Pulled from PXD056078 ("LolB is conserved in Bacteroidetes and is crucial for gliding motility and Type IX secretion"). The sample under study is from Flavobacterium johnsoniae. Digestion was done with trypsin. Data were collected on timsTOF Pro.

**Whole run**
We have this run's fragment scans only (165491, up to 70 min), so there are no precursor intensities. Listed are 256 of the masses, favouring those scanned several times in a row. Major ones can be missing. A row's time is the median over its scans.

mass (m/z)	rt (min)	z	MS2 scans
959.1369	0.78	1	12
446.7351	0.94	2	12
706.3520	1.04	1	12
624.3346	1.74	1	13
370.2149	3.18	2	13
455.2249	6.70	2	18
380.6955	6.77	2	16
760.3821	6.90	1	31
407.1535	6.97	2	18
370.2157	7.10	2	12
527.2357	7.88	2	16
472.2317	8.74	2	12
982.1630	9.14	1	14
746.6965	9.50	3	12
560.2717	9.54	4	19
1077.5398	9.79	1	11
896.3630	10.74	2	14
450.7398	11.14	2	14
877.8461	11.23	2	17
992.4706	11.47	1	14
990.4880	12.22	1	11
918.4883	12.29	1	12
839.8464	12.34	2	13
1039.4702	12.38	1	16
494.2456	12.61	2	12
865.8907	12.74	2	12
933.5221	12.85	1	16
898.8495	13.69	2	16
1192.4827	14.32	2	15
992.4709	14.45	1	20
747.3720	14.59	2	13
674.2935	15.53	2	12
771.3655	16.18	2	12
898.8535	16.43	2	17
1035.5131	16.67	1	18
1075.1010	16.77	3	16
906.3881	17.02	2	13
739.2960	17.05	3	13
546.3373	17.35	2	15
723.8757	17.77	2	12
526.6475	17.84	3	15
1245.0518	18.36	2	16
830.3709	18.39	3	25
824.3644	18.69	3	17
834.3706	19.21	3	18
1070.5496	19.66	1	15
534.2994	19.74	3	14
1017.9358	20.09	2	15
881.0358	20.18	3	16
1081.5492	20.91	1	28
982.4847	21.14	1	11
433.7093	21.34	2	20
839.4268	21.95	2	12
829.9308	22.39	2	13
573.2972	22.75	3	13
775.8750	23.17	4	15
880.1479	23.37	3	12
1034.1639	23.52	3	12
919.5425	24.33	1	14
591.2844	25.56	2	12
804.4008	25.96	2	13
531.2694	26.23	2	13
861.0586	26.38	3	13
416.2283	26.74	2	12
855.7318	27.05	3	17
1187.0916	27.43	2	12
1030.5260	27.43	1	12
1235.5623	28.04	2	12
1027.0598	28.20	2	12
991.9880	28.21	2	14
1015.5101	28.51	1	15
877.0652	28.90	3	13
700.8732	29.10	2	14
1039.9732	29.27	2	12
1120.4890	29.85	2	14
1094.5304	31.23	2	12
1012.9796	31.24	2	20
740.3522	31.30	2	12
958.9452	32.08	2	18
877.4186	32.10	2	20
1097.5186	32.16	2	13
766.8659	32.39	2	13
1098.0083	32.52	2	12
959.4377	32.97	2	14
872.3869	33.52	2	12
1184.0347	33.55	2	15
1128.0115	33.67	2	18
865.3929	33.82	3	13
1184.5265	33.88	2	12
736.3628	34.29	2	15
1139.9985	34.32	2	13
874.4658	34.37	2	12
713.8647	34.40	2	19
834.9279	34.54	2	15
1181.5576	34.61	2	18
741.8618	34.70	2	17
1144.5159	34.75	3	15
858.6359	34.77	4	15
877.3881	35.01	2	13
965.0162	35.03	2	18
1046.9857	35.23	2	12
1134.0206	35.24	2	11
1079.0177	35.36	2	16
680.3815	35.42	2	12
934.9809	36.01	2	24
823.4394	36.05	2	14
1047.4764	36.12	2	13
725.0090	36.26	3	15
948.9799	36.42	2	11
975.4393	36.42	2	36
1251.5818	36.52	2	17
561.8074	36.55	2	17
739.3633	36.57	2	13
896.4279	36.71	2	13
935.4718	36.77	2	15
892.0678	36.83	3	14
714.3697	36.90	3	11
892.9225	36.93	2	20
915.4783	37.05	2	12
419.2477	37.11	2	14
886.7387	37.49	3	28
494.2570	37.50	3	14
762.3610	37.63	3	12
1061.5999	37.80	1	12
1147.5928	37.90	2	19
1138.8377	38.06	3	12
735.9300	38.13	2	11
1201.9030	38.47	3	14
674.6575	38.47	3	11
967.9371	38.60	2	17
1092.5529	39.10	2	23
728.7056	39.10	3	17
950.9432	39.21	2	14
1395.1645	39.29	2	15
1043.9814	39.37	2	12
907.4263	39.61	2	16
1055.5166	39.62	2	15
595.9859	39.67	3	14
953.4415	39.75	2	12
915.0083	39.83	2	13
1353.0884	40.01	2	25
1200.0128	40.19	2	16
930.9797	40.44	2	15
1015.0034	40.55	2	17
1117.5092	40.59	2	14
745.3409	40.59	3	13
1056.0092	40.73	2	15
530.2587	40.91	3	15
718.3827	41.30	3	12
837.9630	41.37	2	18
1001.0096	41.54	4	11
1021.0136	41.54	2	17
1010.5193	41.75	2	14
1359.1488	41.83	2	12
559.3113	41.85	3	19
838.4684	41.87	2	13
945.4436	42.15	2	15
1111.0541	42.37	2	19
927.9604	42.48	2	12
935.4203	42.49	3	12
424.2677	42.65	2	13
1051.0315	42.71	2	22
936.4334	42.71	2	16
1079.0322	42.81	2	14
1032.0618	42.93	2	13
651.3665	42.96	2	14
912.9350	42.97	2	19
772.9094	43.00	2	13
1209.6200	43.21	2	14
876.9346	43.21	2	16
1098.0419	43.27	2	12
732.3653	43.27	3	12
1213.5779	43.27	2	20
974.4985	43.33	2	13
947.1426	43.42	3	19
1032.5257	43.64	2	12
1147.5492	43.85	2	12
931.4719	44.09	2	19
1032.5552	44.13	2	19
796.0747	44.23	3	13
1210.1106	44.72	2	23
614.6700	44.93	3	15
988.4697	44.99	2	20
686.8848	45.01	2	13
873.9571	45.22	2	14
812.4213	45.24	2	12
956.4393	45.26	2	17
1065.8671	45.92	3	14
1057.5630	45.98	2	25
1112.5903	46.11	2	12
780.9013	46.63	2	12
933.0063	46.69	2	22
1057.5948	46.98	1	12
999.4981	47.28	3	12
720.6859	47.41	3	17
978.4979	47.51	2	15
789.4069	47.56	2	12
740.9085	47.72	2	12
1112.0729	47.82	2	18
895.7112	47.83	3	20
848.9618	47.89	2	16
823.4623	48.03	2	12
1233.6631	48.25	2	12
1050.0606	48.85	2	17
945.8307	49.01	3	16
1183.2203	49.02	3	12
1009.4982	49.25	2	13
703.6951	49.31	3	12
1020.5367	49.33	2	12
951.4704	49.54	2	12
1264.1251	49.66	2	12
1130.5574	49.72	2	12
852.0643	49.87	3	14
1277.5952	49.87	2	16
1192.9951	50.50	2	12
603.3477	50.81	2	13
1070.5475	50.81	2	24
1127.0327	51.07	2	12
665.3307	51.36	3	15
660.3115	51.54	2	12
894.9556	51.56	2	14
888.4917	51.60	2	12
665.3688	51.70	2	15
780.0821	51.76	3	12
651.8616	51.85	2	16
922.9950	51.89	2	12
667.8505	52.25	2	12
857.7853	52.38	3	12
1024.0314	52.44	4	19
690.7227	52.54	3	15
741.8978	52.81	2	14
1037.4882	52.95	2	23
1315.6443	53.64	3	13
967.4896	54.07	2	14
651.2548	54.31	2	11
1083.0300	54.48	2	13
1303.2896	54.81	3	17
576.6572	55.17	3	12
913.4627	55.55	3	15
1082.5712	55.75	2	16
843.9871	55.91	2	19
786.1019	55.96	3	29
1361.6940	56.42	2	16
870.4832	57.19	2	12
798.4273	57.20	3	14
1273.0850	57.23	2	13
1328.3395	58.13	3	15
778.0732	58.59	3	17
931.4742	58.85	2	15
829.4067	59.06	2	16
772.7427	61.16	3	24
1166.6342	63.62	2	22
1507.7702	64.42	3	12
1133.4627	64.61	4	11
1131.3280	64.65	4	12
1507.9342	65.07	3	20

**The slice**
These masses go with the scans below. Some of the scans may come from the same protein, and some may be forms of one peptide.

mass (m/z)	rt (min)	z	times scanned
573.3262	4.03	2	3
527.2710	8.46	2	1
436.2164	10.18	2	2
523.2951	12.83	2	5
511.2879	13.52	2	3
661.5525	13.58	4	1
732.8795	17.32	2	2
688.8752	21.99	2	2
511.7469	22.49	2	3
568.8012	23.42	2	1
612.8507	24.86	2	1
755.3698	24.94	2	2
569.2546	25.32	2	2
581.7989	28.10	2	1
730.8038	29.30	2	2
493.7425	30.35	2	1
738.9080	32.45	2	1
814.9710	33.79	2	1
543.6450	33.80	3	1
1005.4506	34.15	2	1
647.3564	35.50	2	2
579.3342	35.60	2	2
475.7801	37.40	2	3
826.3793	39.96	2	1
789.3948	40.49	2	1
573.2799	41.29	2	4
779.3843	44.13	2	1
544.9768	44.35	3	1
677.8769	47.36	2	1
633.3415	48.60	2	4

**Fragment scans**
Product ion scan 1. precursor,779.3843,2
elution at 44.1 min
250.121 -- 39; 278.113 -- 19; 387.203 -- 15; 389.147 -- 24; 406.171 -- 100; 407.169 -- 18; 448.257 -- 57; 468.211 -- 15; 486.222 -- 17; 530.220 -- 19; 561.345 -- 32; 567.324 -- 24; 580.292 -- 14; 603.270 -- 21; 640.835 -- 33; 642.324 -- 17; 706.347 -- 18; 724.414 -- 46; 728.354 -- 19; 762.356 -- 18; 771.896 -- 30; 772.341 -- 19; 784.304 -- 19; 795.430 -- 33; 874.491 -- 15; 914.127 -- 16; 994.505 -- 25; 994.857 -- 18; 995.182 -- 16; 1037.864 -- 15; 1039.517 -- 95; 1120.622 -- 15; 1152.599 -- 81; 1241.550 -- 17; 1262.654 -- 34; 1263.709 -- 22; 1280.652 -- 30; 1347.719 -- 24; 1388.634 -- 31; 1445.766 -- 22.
Likeliest peptide: NYQIDEAYLMLGK [very strong, 99%]
Matched peaks: a2+ = 250.12; b2+ = 278.11; b3-NH3+ = 389.15; b3+ = 406.17; y4+ = 448.26; internal QIDE = 486.22; y5+ = 561.35; y11++ = 640.84; y6+ = 724.41; y7+ = 795.43; y9+ = 1039.52; y10+ = 1152.60; b10+ = 1241.55; y11-H2O+ = 1262.65; y11+ = 1280.65

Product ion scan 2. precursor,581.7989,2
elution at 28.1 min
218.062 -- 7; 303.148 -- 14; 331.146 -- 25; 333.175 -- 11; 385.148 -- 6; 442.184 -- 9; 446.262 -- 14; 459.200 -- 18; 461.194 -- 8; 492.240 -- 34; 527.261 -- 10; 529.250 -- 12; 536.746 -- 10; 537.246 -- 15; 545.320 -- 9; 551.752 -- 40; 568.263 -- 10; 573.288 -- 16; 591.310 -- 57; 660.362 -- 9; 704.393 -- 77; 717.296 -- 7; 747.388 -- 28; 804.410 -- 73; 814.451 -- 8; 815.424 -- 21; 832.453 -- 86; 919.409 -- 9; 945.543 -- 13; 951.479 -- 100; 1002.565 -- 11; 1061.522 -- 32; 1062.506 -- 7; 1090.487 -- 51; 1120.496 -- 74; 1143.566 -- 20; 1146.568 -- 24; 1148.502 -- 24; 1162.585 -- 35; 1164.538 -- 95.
Likeliest peptide: C(+57.02)GIQLVTESR [very strong, 99%]
Matched peaks: b2+ = 218.06; a3+ = 303.15; b3+ = 331.15; b4-NH3+ = 442.18; b4+ = 459.20; y4+ = 492.24; precursor-NH3++ = 573.29; y5+ = 591.31; y6+ = 704.39; y7-H2O+ = 814.45; y7-NH3+ = 815.42; y7+ = 832.45; y8+ = 945.54; y9+ = 1002.57; precursor+ = 1162.59

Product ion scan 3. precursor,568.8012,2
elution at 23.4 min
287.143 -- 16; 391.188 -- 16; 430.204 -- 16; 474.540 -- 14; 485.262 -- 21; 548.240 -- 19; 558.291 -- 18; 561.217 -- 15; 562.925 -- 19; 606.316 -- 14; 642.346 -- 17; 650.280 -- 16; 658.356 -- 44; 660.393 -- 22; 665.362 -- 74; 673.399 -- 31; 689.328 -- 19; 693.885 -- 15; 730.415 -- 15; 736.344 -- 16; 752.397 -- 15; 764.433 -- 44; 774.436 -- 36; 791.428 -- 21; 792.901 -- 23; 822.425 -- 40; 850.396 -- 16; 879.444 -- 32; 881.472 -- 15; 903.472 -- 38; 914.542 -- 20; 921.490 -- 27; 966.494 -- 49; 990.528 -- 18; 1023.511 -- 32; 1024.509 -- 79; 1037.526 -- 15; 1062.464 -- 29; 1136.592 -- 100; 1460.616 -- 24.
Likeliest peptide: IGSDVYQINK [very strong, 99%]
Matched peaks: y5+ = 665.36; y6+ = 764.43; y7+ = 879.44; y8+ = 966.49; y9+ = 1023.51; precursor+ = 1136.59

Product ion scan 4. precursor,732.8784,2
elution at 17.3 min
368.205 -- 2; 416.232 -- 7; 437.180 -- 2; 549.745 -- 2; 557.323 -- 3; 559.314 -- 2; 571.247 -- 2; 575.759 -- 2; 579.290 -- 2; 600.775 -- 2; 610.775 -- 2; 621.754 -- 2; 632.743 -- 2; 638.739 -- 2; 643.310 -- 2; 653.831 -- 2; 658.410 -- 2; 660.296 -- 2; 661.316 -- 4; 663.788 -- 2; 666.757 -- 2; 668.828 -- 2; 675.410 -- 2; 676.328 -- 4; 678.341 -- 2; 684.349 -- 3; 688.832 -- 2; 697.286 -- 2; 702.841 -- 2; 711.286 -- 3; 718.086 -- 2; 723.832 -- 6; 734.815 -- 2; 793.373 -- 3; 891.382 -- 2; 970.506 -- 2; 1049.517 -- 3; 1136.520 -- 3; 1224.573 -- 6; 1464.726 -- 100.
Likeliest peptide: IKSDITNNYPGSR [strong, 90%]
Matched peaks: b5+ = 557.32; y5+ = 579.29; y12++ = 676.33; y8-NH3+ = 891.38; b9+ = 1049.52; y10+ = 1136.52; precursor+ = 1464.73

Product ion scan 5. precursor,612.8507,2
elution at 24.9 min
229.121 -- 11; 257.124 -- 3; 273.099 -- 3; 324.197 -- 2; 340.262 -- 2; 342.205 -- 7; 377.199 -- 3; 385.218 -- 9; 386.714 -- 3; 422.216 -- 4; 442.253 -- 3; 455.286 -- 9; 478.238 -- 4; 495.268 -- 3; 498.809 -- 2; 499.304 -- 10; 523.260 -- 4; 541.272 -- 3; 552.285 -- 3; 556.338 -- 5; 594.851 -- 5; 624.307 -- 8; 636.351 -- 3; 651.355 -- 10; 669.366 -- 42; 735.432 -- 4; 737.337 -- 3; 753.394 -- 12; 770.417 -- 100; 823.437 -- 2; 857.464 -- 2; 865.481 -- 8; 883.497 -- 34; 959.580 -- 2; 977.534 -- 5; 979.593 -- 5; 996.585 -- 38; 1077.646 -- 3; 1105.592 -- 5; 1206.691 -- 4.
Likeliest peptide: EVLITGNLHTK [very strong, 99%]
Matched peaks: b2+ = 229.12; b3-H2O+ = 324.20; b3+ = 342.21; y7-NH3++ = 377.20; y3+ = 385.22; internal GNLH = 422.22; y8++ = 442.25; b4+ = 455.29; b5+ = 556.34; y6-H2O+ = 651.36; y6+ = 669.37; y7-NH3+ = 753.39; y7+ = 770.42; y8-H2O+ = 865.48; y8+ = 883.50; b9+ = 977.53; y9+ = 996.59; y10-H2O+ = 1077.65

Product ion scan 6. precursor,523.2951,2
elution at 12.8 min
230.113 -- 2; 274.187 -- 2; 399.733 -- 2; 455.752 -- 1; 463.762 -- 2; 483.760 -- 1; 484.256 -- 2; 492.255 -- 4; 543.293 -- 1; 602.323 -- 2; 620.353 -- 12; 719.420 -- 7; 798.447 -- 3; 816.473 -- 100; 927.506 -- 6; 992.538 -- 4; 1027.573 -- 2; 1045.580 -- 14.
Likeliest peptide: no peptide assigned

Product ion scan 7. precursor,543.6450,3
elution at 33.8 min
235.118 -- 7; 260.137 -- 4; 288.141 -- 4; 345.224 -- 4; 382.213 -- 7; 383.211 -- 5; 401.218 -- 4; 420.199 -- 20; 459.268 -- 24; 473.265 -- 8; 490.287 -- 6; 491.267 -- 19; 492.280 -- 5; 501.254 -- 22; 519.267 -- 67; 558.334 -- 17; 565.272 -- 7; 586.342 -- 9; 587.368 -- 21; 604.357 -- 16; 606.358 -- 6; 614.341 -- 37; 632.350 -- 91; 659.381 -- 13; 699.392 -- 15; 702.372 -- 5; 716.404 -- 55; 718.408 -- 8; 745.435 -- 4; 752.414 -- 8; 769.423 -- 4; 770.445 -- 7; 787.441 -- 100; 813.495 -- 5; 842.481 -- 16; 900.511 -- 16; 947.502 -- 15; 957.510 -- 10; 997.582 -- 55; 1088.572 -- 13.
Likeliest peptide: HPANVIPIAGTVNVAR [very strong, 99%]
Matched peaks: b2+ = 235.12; b5++ = 260.14; b3-H2O+ = 288.14; y3+ = 345.22; b4+ = 420.20; y4+ = 459.27; y10-H2O++ = 490.29; b5-H2O+ = 501.25; b5+ = 519.27; y5+ = 558.33; a6+ = 604.36; b6-H2O+ = 614.34; b6+ = 632.35; y6+ = 659.38; y7+ = 716.40; y8-H2O+ = 769.42; y8+ = 787.44; b8+ = 842.48; y10+ = 997.58

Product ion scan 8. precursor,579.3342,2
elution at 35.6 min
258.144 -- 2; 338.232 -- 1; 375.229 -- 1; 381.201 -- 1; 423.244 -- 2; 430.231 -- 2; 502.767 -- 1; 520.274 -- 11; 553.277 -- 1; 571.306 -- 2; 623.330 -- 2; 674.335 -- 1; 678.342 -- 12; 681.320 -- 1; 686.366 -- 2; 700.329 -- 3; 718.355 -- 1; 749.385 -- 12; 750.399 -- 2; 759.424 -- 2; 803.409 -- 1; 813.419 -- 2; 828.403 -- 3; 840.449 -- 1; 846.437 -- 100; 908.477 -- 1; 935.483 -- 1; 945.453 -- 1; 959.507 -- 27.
Likeliest peptide: VVLPAGTPFEK [very strong, 99%]
Matched peaks: y2-H2O+ = 258.14; y4+ = 520.27; y6+ = 678.34; y7+ = 749.39; y8+ = 846.44; y9+ = 959.51

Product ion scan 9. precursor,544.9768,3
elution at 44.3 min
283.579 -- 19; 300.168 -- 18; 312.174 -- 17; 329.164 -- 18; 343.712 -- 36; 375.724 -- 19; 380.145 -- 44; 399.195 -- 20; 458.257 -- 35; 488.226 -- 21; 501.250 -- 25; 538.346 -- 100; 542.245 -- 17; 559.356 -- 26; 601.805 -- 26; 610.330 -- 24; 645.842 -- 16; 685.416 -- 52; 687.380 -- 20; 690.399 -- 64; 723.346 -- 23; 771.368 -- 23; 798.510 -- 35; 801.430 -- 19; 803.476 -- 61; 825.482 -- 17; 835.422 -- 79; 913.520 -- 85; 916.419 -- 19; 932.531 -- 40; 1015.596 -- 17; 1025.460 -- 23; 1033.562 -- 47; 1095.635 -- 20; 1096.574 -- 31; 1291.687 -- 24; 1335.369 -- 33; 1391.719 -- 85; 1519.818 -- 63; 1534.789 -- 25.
Likeliest peptide: LKTDYVDLFLLHR [very strong, 99%]
Matched peaks: y2+ = 312.17; internal TDY = 380.15; b4+ = 458.26; y4+ = 538.35; y10++ = 645.84; y5+ = 685.42; y6+ = 798.51; b7+ = 835.42; y7+ = 913.52; y11+ = 1391.72; y12+ = 1519.82

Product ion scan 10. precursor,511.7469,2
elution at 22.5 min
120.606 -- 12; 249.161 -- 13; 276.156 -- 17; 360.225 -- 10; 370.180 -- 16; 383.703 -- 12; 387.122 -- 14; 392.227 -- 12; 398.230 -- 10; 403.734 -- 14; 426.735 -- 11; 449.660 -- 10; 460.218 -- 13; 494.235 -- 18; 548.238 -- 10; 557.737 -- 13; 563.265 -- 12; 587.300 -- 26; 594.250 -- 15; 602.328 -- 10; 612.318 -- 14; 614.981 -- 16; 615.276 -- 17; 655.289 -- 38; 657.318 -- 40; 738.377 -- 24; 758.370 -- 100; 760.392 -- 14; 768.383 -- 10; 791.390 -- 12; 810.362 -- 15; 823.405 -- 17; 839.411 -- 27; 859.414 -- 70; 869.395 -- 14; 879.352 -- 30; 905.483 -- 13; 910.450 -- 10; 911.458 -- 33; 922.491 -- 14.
Likeliest peptide: YTTAFYEK [very strong, 98%]
Matched peaks: y2+ = 276.16; y5+ = 657.32; y6+ = 758.37; y7+ = 859.41

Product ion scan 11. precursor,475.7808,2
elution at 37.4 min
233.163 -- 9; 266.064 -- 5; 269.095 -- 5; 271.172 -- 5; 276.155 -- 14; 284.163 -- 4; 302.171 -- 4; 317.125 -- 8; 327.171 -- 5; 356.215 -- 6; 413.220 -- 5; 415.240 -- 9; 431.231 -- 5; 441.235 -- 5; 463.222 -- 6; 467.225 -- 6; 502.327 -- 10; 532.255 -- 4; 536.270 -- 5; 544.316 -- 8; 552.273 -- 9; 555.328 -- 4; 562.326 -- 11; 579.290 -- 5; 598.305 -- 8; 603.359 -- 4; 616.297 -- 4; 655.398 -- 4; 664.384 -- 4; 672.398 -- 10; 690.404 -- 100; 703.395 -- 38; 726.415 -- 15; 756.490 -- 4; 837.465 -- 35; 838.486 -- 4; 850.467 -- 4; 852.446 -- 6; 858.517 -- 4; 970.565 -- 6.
Likeliest peptide: LFSTLLEK [very strong, 99%]
Matched peaks: a2+ = 233.16; y2+ = 276.16; internal STL-H2O = 284.16; internal STL = 302.17; b4-H2O+ = 431.23; y4+ = 502.33; b5-H2O+ = 544.32; b5+ = 562.33; y6-H2O+ = 672.40; y6+ = 690.40; y7+ = 837.47

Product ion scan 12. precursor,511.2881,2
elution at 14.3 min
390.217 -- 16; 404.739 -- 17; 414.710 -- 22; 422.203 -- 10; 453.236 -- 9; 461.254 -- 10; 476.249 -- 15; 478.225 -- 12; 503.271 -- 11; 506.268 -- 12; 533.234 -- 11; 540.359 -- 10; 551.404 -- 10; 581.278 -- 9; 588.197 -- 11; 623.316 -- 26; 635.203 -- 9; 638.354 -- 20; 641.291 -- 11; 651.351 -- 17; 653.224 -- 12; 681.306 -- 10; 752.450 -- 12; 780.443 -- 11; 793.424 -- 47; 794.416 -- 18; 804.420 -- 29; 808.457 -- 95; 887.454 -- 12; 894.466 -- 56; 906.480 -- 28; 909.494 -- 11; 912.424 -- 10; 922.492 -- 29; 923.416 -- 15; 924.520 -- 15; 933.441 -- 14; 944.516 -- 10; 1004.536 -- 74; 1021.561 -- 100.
Likeliest peptide: VNGLEAYKK [strong, 90%]
Matched peaks: y7++ = 404.74; y8-NH3++ = 453.24; y5+ = 638.35; y7+ = 808.46; y8+ = 922.49; precursor+ = 1021.56

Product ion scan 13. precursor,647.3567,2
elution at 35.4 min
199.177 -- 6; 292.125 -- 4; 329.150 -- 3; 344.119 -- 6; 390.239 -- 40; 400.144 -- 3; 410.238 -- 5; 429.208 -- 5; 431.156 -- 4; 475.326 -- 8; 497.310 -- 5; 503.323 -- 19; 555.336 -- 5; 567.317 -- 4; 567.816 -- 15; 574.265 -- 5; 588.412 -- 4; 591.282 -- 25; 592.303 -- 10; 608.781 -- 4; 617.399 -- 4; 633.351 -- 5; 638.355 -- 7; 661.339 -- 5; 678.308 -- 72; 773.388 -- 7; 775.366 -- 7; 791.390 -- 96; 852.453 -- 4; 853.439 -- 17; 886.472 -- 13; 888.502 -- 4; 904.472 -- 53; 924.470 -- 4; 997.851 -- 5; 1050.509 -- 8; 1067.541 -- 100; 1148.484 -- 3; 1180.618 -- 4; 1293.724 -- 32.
Likeliest peptide: ILYLISNNDTK [very strong, 99%]
Matched peaks: a2+ = 199.18; internal NND = 344.12; b3+ = 390.24; internal ISNN = 429.21; internal SNND = 431.16; a4+ = 475.33; b4+ = 503.32; y5+ = 591.28; precursor-H2O++ = 638.36; y6+ = 678.31; y7-H2O+ = 773.39; y7+ = 791.39; y8-H2O+ = 886.47; y8+ = 904.47; y9-NH3+ = 1050.51; y9+ = 1067.54; y10+ = 1180.62

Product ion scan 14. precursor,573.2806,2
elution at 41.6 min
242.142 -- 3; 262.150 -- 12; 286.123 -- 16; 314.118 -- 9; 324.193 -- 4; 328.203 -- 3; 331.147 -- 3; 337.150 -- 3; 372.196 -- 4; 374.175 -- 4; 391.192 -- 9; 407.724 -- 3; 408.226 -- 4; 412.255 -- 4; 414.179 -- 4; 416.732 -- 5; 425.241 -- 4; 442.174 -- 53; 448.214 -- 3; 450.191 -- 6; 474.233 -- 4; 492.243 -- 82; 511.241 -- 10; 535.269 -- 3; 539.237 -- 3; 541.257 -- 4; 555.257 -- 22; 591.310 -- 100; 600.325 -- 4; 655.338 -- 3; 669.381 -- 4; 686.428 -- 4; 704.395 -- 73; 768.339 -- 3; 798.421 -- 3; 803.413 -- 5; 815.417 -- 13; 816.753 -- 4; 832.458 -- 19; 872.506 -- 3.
Against scan 2, the neutral mass is about 17.04 Da lighter. Recurring here: scan 2's y4+, y5+, y6+ and y7+. Shifted by that mass: that scan's b3+ to 314.12, b4+ to 442.17.
Likeliest peptide: C(+39.99)GIQLVTESR [moderate, 70%]
Matched peaks: y2+ = 262.15; a3+ = 286.12; b3+ = 314.12; y3+ = 391.19; y7-H2O++ = 407.72; internal GIQL = 412.26; a4+ = 414.18; y7++ = 416.73; b4+ = 442.17; y4-H2O+ = 474.23; y4+ = 492.24; b5+ = 555.26; y5+ = 591.31; y6+ = 704.40; y7-NH3+ = 815.42; y7+ = 832.46

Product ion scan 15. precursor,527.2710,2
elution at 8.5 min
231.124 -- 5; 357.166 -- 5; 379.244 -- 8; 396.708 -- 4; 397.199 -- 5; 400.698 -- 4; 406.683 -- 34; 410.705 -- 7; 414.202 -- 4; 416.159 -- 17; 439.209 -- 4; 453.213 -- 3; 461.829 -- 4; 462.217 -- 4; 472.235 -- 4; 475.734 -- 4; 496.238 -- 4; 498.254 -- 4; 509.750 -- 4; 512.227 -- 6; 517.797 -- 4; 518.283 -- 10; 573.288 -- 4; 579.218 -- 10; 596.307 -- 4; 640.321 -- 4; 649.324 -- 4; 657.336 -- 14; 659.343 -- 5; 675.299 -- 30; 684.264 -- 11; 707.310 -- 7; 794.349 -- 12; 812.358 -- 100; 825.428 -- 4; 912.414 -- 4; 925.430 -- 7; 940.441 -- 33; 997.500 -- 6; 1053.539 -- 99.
Likeliest peptide: IKHYDYSK [very strong, 99%]
Matched peaks: b3+ = 379.24; y6++ = 406.68; b6++ = 410.71; internal HYD = 416.16; y7-NH3++ = 462.22; y4+ = 512.23; internal HYDY = 579.22; b5+ = 657.34; y5+ = 675.30; y6-H2O+ = 794.35; y6+ = 812.36; y7+ = 940.44; precursor+ = 1053.54

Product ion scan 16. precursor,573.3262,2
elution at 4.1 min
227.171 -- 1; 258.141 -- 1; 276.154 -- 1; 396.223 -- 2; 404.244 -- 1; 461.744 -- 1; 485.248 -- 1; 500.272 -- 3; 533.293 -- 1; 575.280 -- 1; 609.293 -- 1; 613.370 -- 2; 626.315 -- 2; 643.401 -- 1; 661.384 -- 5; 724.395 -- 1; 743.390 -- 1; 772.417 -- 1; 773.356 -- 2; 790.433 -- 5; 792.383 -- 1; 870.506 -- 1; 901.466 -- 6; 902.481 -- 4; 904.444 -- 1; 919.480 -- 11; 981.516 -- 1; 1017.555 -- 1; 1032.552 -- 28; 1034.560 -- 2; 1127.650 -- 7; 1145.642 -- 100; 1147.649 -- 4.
Likeliest peptide: ILEEKEKEK [very strong, 99%]
Matched peaks: b2+ = 227.17; y2-H2O+ = 258.14; y2+ = 276.15; y3+ = 404.24; b8++ = 500.27; y4+ = 533.29; y5+ = 661.38; b6-H2O+ = 724.40; y6-H2O+ = 772.42; y6+ = 790.43; b7+ = 870.51; y7-H2O+ = 901.47; y7+ = 919.48; b8-H2O+ = 981.52; y8+ = 1032.55; precursor+ = 1145.64

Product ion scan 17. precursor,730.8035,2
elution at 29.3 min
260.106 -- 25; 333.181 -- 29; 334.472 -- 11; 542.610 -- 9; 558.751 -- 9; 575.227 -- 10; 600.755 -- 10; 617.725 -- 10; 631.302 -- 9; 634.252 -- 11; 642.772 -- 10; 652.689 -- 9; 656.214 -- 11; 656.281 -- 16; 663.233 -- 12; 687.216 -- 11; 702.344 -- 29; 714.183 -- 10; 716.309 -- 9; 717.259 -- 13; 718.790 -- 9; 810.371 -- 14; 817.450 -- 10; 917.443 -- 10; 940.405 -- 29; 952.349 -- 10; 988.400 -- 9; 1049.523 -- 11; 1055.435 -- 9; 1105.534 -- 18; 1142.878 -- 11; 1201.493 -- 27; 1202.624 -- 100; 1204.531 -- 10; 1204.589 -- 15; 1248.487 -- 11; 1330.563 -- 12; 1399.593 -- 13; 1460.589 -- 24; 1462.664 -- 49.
Likeliest peptide: MQFDENFSEGEK [strong, 90%]
Matched peaks: b2+ = 260.11; y3+ = 333.18; y11-H2O++ = 656.28; y7+ = 810.37; y10+ = 1201.49

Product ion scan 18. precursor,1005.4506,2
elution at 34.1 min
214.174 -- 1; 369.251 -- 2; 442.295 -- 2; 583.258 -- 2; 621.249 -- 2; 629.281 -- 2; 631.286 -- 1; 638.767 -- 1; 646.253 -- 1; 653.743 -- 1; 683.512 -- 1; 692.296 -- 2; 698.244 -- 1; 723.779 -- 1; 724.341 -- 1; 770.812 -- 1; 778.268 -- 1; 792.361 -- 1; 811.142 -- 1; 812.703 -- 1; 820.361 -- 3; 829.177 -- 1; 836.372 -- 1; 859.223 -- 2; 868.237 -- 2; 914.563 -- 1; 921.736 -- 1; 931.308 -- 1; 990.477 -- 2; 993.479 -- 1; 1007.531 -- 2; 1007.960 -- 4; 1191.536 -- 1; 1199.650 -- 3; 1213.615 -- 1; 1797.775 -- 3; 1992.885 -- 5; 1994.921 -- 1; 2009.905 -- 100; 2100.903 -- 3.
Likeliest peptide: IVGVTC(+57.02)ETC(+57.02)AVQDC(+57.02)LER [strong, 90%]
Matched peaks: b4+ = 369.25; y5+ = 692.30; y12++ = 770.81; y6+ = 820.36; y8+ = 990.48; y15+ = 1797.78; precursor+ = 2009.91

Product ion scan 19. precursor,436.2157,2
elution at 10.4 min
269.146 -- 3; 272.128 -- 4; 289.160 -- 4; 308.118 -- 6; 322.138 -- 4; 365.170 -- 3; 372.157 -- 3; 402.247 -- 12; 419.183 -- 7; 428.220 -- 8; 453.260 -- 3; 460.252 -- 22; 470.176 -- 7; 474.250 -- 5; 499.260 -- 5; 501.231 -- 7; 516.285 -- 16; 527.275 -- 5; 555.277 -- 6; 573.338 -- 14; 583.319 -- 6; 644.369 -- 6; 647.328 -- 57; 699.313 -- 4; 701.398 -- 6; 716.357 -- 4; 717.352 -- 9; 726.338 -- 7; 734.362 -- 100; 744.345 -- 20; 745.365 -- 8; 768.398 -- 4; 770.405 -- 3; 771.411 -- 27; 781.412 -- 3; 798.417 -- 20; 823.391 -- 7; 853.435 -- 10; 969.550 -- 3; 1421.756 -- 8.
Likeliest peptide: HSMNIGGR [very strong, 99%]
Matched peaks: y3+ = 289.16; y4+ = 402.25; b4+ = 470.18; y5-NH3+ = 499.26; y5+ = 516.29; y6+ = 647.33; y7-H2O+ = 716.36; y7+ = 734.36

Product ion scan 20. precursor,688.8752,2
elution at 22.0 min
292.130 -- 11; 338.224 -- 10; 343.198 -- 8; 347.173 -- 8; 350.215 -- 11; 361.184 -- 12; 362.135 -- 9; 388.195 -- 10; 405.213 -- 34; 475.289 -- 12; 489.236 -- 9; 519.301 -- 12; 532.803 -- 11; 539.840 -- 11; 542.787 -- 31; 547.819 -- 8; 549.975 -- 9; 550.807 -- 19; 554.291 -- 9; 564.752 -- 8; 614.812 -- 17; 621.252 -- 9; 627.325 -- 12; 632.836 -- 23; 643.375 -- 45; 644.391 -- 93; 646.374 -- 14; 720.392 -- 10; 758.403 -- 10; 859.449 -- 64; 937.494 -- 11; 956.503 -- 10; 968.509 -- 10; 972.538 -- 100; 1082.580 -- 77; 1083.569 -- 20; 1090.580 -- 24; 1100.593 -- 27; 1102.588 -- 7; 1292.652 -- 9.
Likeliest peptide: IYQITDPAKAEK [very strong, 99%]
Matched peaks: internal YQ = 292.13; internal QIT = 343.20; b3+ = 405.21; y4+ = 475.29; b10-NH3++ = 542.79; y10++ = 550.81; y6+ = 643.38; y7+ = 758.40; y8+ = 859.45; y9+ = 972.54; y10-H2O+ = 1082.58; b10-H2O+ = 1083.57; y10+ = 1100.59

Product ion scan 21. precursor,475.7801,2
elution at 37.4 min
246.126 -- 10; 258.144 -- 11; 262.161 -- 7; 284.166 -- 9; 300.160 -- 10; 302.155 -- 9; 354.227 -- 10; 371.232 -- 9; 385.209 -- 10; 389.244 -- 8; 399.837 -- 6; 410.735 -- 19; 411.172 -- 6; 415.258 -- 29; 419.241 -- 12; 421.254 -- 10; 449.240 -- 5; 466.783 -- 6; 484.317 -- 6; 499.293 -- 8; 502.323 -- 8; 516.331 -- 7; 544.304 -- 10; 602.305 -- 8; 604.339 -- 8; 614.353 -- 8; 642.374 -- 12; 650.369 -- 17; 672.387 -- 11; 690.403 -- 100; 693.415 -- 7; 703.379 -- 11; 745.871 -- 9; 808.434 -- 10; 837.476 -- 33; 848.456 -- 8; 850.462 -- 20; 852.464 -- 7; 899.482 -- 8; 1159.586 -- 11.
The same precursor as scan 11 and at about the same time. The peaks in common include scan 11's y4+, y6+ and y7+.
Likeliest peptide: LFSTLLEK [strong, 95%]
Matched peaks: y2-H2O+ = 258.14; y3-H2O+ = 371.23; y3+ = 389.24; internal STLL = 415.26; y7++ = 419.24; b4+ = 449.24; precursor-H2O++ = 466.78; y4-H2O+ = 484.32; y4+ = 502.32; b5-H2O+ = 544.30; y6-H2O+ = 672.39; y6+ = 690.40; y7+ = 837.48

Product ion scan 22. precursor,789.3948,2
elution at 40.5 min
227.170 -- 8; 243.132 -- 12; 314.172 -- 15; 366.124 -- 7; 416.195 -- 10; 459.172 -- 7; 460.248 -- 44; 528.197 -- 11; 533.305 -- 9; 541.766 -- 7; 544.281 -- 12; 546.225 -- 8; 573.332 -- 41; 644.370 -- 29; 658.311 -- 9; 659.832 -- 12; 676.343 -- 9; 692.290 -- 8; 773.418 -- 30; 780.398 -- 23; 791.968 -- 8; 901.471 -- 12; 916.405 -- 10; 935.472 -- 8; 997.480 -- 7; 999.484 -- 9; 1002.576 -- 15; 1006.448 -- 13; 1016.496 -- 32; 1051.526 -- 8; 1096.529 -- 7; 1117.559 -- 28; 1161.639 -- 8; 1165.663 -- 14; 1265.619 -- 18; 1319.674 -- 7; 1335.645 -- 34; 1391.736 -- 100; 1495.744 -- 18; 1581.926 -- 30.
Likeliest peptide: EIAFTDQEALGDLR [very strong, 99%]
Matched peaks: b2+ = 243.13; b3+ = 314.17; y4+ = 460.25; b5-H2O+ = 544.28; y5+ = 573.33; y6+ = 644.37; y7+ = 773.42; precursor-H2O++ = 780.40; y8+ = 901.47; b8-H2O+ = 916.41; y9-NH3+ = 999.48; y9+ = 1016.50; y10+ = 1117.56; y12+ = 1335.65

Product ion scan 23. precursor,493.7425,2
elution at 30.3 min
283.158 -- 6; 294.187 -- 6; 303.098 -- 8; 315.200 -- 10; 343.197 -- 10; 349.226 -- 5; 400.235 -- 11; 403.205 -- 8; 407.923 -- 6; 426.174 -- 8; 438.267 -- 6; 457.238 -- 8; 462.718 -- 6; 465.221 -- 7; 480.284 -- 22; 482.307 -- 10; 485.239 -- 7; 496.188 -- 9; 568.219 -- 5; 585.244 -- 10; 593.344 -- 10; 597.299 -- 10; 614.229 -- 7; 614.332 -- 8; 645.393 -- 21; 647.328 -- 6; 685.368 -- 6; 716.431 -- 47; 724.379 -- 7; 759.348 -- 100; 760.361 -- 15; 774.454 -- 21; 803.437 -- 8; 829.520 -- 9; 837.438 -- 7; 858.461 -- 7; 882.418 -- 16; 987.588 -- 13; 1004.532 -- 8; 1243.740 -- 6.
Likeliest peptide: NIGNMYFK [strong, 90%]
Matched peaks: y2+ = 294.19; y3+ = 457.24; y6+ = 759.35
Probable co-eluting peptide: ASIAILNASK, charge 2, m/z 494.30; its peaks: b4+ = 343.20; y6+ = 645.39; y7+ = 716.43; y8+ = 829.52

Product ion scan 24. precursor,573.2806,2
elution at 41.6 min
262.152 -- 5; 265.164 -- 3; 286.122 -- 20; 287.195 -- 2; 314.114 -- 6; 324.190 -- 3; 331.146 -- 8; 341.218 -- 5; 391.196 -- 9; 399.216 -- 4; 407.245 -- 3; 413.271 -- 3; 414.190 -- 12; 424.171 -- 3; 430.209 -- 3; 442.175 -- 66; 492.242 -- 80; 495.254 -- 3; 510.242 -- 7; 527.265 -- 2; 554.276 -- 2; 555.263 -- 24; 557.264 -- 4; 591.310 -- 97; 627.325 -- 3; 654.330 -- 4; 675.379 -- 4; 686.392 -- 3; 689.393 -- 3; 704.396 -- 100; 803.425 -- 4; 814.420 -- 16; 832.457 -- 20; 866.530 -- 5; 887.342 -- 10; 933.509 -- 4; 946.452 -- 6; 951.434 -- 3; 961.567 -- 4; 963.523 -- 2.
Relative to scan 2, the neutral mass is about 17.04 Da lighter. Recurring here: that scan's y4+, y5+, y6+ and y7+. Moved by the same mass: that scan's b3+ to 314.11, b4+ to 442.18.
Likeliest peptide: C(+39.99)GIQLVTESR [moderate, 70%]
Matched peaks: y2+ = 262.15; a3+ = 286.12; b3+ = 314.11; internal QLV = 341.22; y3+ = 391.20; b4-H2O+ = 424.17; b4+ = 442.18; y4+ = 492.24; a5+ = 527.27; b5+ = 555.26; y5+ = 591.31; b6+ = 654.33; y6-H2O+ = 686.39; y6+ = 704.40; y7+ = 832.46

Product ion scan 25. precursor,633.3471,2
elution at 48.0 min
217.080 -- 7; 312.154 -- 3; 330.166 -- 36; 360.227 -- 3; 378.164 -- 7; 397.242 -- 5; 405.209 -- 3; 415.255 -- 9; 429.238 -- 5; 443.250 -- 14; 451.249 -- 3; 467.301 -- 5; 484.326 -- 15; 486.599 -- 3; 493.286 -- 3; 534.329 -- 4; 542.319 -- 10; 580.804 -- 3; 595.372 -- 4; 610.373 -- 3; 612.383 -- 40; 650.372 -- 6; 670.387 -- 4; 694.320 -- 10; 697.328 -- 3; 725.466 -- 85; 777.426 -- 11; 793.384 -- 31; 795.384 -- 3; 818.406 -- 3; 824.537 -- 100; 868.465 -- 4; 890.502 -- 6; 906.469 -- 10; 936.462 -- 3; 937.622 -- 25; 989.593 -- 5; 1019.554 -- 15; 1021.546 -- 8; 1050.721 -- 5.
Likeliest peptide: VFLLVENFER [strong, 90%]
Matched peaks: b3+ = 360.23; y5+ = 694.32; y6+ = 793.38; y7+ = 906.47; y8+ = 1019.55
Probable co-eluting peptide: TDLIVIQPLVR, charge 2, m/z 633.89; its peaks: b2+ = 217.08; b3+ = 330.17; b4+ = 443.25; y4+ = 484.33; b5+ = 542.32; y5+ = 612.38; y6+ = 725.47; y7+ = 824.54; y8+ = 937.62

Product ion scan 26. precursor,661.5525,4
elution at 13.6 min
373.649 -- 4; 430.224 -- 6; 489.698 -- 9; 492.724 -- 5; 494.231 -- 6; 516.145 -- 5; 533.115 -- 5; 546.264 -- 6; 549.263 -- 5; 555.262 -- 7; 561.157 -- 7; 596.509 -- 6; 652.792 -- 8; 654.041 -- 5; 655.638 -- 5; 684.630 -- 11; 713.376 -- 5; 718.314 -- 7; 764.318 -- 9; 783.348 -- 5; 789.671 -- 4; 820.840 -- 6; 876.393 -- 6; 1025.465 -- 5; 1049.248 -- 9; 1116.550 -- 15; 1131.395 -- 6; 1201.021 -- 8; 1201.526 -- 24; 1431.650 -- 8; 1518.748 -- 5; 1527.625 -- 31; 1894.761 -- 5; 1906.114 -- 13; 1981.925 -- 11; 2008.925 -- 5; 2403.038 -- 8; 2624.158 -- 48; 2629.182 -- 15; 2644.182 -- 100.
Likeliest peptide: ELHITHQQEPHANETNEHYC(+57.02)R [strong, 90%]
Matched peaks: y5-H2O++ = 373.65; b7++ = 430.22; b6-H2O+ = 713.38; y5+ = 764.32; b9+ = 1116.55; y19++ = 1201.02; y12+ = 1527.63; y15-H2O+ = 1894.76; b17+ = 2008.93

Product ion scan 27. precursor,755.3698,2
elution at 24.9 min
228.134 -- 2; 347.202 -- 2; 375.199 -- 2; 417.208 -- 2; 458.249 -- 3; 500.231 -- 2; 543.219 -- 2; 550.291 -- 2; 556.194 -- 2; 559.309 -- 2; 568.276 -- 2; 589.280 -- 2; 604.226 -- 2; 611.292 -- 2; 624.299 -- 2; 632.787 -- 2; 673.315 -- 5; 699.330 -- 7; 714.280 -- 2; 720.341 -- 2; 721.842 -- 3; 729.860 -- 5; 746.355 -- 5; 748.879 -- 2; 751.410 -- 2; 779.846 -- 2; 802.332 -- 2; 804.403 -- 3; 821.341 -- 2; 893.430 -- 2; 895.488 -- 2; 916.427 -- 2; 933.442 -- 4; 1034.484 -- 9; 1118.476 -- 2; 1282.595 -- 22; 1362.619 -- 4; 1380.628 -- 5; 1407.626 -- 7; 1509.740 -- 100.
Likeliest peptide: LNFTTEDNKNWK [very strong, 99%]
Matched peaks: b2+ = 228.13; a3+ = 347.20; b3+ = 375.20; y9++ = 568.28; b10++ = 589.28; b11-H2O++ = 673.32; precursor-H2O++ = 746.36; y6+ = 804.40; y7-NH3+ = 916.43; y7+ = 933.44; y8+ = 1034.48; y10+ = 1282.60; precursor+ = 1509.74

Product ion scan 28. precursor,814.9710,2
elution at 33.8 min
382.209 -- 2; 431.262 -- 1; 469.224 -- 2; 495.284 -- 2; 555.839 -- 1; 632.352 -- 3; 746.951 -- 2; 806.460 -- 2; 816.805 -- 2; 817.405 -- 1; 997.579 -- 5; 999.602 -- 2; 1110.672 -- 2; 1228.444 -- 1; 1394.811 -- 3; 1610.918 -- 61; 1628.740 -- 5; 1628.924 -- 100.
Likeliest peptide: HPANVIPIAGTVNVAR [weak, 60%]
Matched peaks: y11++ = 555.84; b6+ = 632.35; precursor-NH3++ = 806.46; y10+ = 997.58; y11+ = 1110.67; y14+ = 1394.81; precursor+ = 1628.92

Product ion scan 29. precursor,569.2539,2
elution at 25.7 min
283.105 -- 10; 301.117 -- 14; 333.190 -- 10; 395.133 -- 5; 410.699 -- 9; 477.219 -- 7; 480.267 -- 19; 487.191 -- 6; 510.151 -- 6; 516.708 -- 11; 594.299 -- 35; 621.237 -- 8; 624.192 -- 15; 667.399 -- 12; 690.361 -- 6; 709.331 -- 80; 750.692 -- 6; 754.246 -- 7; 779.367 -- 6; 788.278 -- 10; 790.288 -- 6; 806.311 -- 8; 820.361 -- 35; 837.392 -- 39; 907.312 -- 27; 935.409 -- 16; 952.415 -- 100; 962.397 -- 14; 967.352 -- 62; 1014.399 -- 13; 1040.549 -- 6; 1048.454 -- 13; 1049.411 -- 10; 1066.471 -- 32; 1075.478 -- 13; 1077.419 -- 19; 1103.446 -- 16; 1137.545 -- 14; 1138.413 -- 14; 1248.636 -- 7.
Likeliest peptide: ANDQDNFWK [very strong, 99%]
Matched peaks: b3-H2O+ = 283.11; b3+ = 301.12; y2+ = 333.19; y3+ = 480.27; y4+ = 594.30; y5+ = 709.33; b7-NH3+ = 788.28; y6-NH3+ = 820.36; y6+ = 837.39; y7+ = 952.42; y8-H2O+ = 1048.45; y8+ = 1066.47

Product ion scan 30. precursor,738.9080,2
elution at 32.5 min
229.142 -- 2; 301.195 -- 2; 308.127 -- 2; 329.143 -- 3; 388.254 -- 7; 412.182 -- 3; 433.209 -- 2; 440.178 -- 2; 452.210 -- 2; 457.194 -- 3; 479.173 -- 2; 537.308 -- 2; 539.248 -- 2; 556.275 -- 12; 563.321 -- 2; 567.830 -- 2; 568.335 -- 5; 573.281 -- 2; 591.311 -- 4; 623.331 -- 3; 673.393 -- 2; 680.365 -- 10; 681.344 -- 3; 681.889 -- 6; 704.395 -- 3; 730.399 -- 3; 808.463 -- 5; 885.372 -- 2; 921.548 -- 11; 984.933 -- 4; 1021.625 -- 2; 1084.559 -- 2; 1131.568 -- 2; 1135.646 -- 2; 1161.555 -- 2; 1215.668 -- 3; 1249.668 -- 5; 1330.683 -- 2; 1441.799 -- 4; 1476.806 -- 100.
Likeliest peptide: NLDNVIKYEGIAK [very strong, 99%]
Matched peaks: y4+ = 388.25; b4-NH3+ = 440.18; b5-NH3+ = 539.25; b5+ = 556.28; y10++ = 567.83; y6+ = 680.37; y12++ = 681.89; precursor-NH3++ = 730.40; y7+ = 808.46; y8+ = 921.55; y11+ = 1249.67; b12+ = 1330.68; precursor+ = 1476.81

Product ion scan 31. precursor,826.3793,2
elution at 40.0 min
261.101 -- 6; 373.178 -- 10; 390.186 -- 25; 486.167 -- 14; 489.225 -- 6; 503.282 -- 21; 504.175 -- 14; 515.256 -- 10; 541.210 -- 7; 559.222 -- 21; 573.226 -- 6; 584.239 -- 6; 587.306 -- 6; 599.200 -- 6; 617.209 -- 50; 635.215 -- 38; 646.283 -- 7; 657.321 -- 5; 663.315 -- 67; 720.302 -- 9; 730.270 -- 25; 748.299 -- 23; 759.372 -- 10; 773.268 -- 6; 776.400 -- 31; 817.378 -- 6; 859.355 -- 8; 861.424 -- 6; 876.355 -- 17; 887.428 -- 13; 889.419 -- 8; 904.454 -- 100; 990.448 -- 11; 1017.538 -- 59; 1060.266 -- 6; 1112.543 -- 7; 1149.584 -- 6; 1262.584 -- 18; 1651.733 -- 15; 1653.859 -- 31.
Likeliest peptide: EMENMIQIC(+57.02)IENK [very strong, 99%]
Matched peaks: b4-H2O+ = 486.17; y4+ = 503.28; b4+ = 504.18; b5-H2O+ = 617.21; b5+ = 635.22; y5-NH3+ = 646.28; y5+ = 663.32; a6+ = 720.30; b6+ = 748.30; y6-NH3+ = 759.37; y6+ = 776.40; precursor-H2O++ = 817.38; b7+ = 876.36; y7-NH3+ = 887.43; y7+ = 904.45; y8+ = 1017.54

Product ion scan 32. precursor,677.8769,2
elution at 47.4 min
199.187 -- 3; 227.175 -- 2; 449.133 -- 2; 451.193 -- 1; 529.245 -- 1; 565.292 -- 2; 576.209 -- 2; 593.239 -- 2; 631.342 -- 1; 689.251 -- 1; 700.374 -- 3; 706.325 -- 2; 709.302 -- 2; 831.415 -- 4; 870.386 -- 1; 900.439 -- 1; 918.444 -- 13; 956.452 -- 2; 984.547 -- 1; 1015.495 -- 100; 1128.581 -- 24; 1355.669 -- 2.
Likeliest peptide: LILPSMYNLYK [very strong, 99%]
Matched peaks: b2+ = 227.18; internal PSMYN = 593.24; y5+ = 700.37; internal PSMYNL = 706.33; y6+ = 831.42; y7-H2O+ = 900.44; y7+ = 918.44; y8+ = 1015.50; y9+ = 1128.58

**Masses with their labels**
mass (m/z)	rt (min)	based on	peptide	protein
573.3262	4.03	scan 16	ILEEKEKEK	sprE
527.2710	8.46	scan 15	IKHYDYSK	Predicted oxidoreductase (A0A1M5S2R3)
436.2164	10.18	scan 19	HSMNIGGR	sprE
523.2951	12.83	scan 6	unassigned	-
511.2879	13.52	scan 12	VNGLEAYKK	sprE
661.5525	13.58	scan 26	ELHITHQQEPHANETNEHYC(+57.02)R	HTH cro/C1-type domain-containing protein (A0A1M5FYR8)
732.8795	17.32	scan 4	IKSDITNNYPGSR	sprE
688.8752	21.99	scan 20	IYQITDPAKAEK	sprE
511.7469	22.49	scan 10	YTTAFYEK	sprE
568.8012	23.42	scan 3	IGSDVYQINK	HTH cro/C1-type domain-containing protein (A0A1M5FYR8)
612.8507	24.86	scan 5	EVLITGNLHTK	Uncharacterized protein (A5FMA6)
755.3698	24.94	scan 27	LNFTTEDNKNWK	sprE
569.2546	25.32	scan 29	ANDQDNFWK	sprE
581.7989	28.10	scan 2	C(+57.02)GIQLVTESR	Predicted oxidoreductase (A0A1M5S2R3)
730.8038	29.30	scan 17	MQFDENFSEGEK	sprE
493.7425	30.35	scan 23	NIGNMYFK	sprE
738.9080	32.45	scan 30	NLDNVIKYEGIAK	sprE
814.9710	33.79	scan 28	HPANVIPIAGTVNVAR (uncertain)	Predicted oxidoreductase (A0A1M5S2R3), if the peptide is right
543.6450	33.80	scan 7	HPANVIPIAGTVNVAR	Predicted oxidoreductase (A0A1M5S2R3)
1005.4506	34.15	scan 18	IVGVTC(+57.02)ETC(+57.02)AVQDC(+57.02)LER	HTH cro/C1-type domain-containing protein (A0A1M5FYR8)
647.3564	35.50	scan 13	ILYLISNNDTK	sprE
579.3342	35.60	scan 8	VVLPAGTPFEK	Uncharacterized protein (A5FMA6)
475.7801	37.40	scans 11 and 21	LFSTLLEK	Predicted oxidoreductase (A0A1M5S2R3)
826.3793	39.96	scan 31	EMENMIQIC(+57.02)IENK	Predicted oxidoreductase (A0A1M5S2R3)
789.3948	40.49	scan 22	EIAFTDQEALGDLR	HTH cro/C1-type domain-containing protein (A0A1M5FYR8)
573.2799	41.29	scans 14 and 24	C(+39.99)GIQLVTESR (uncertain)	Predicted oxidoreductase (A0A1M5S2R3), if the peptide is right
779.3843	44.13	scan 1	NYQIDEAYLMLGK	sprE
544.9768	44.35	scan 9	LKTDYVDLFLLHR	Predicted oxidoreductase (A0A1M5S2R3)
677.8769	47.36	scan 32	LILPSMYNLYK	sprE
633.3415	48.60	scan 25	VFLLVENFER	sprE

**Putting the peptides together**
- Scans 1, 4, 10, 12, 13, 16, 17, 19, 20, 23, 25, 27, 29, 30 and 32: 15 peptides of SprE (sprE, A1E5T9). These scans cover residues 59-67, 74-85, 105-112, 115-127, 351-358, 392-404, 440-448, 556-563, 616-651, 717-725, 757-779 and 790-799 of its 870 residues.
- Scans 2, 7, 9, 11, 15, 21 and 31: 6 peptides of Predicted oxidoreductase (SAMN05444388_109100, A0A1M5S2R3). These scans cover residues 27-39, 78-87, 91-98, 112-124, 222-229 and 245-260 of its 290 residues. Scans 14, 24 and 28 may belong here too.
- Scans 3, 18, 22 and 26: 4 peptides of HTH cro/C1-type domain-containing protein (SAMN05444388_101172, A0A1M5FYR8). These scans cover residues 195-208, 340-370 and 449-465 of its 493 residues.
- Scans 5 and 8: 2 peptides of Uncharacterized protein (Fjoh_0628, A5FMA6). These scans cover residues 17-27 and 97-107 of its 244 residues.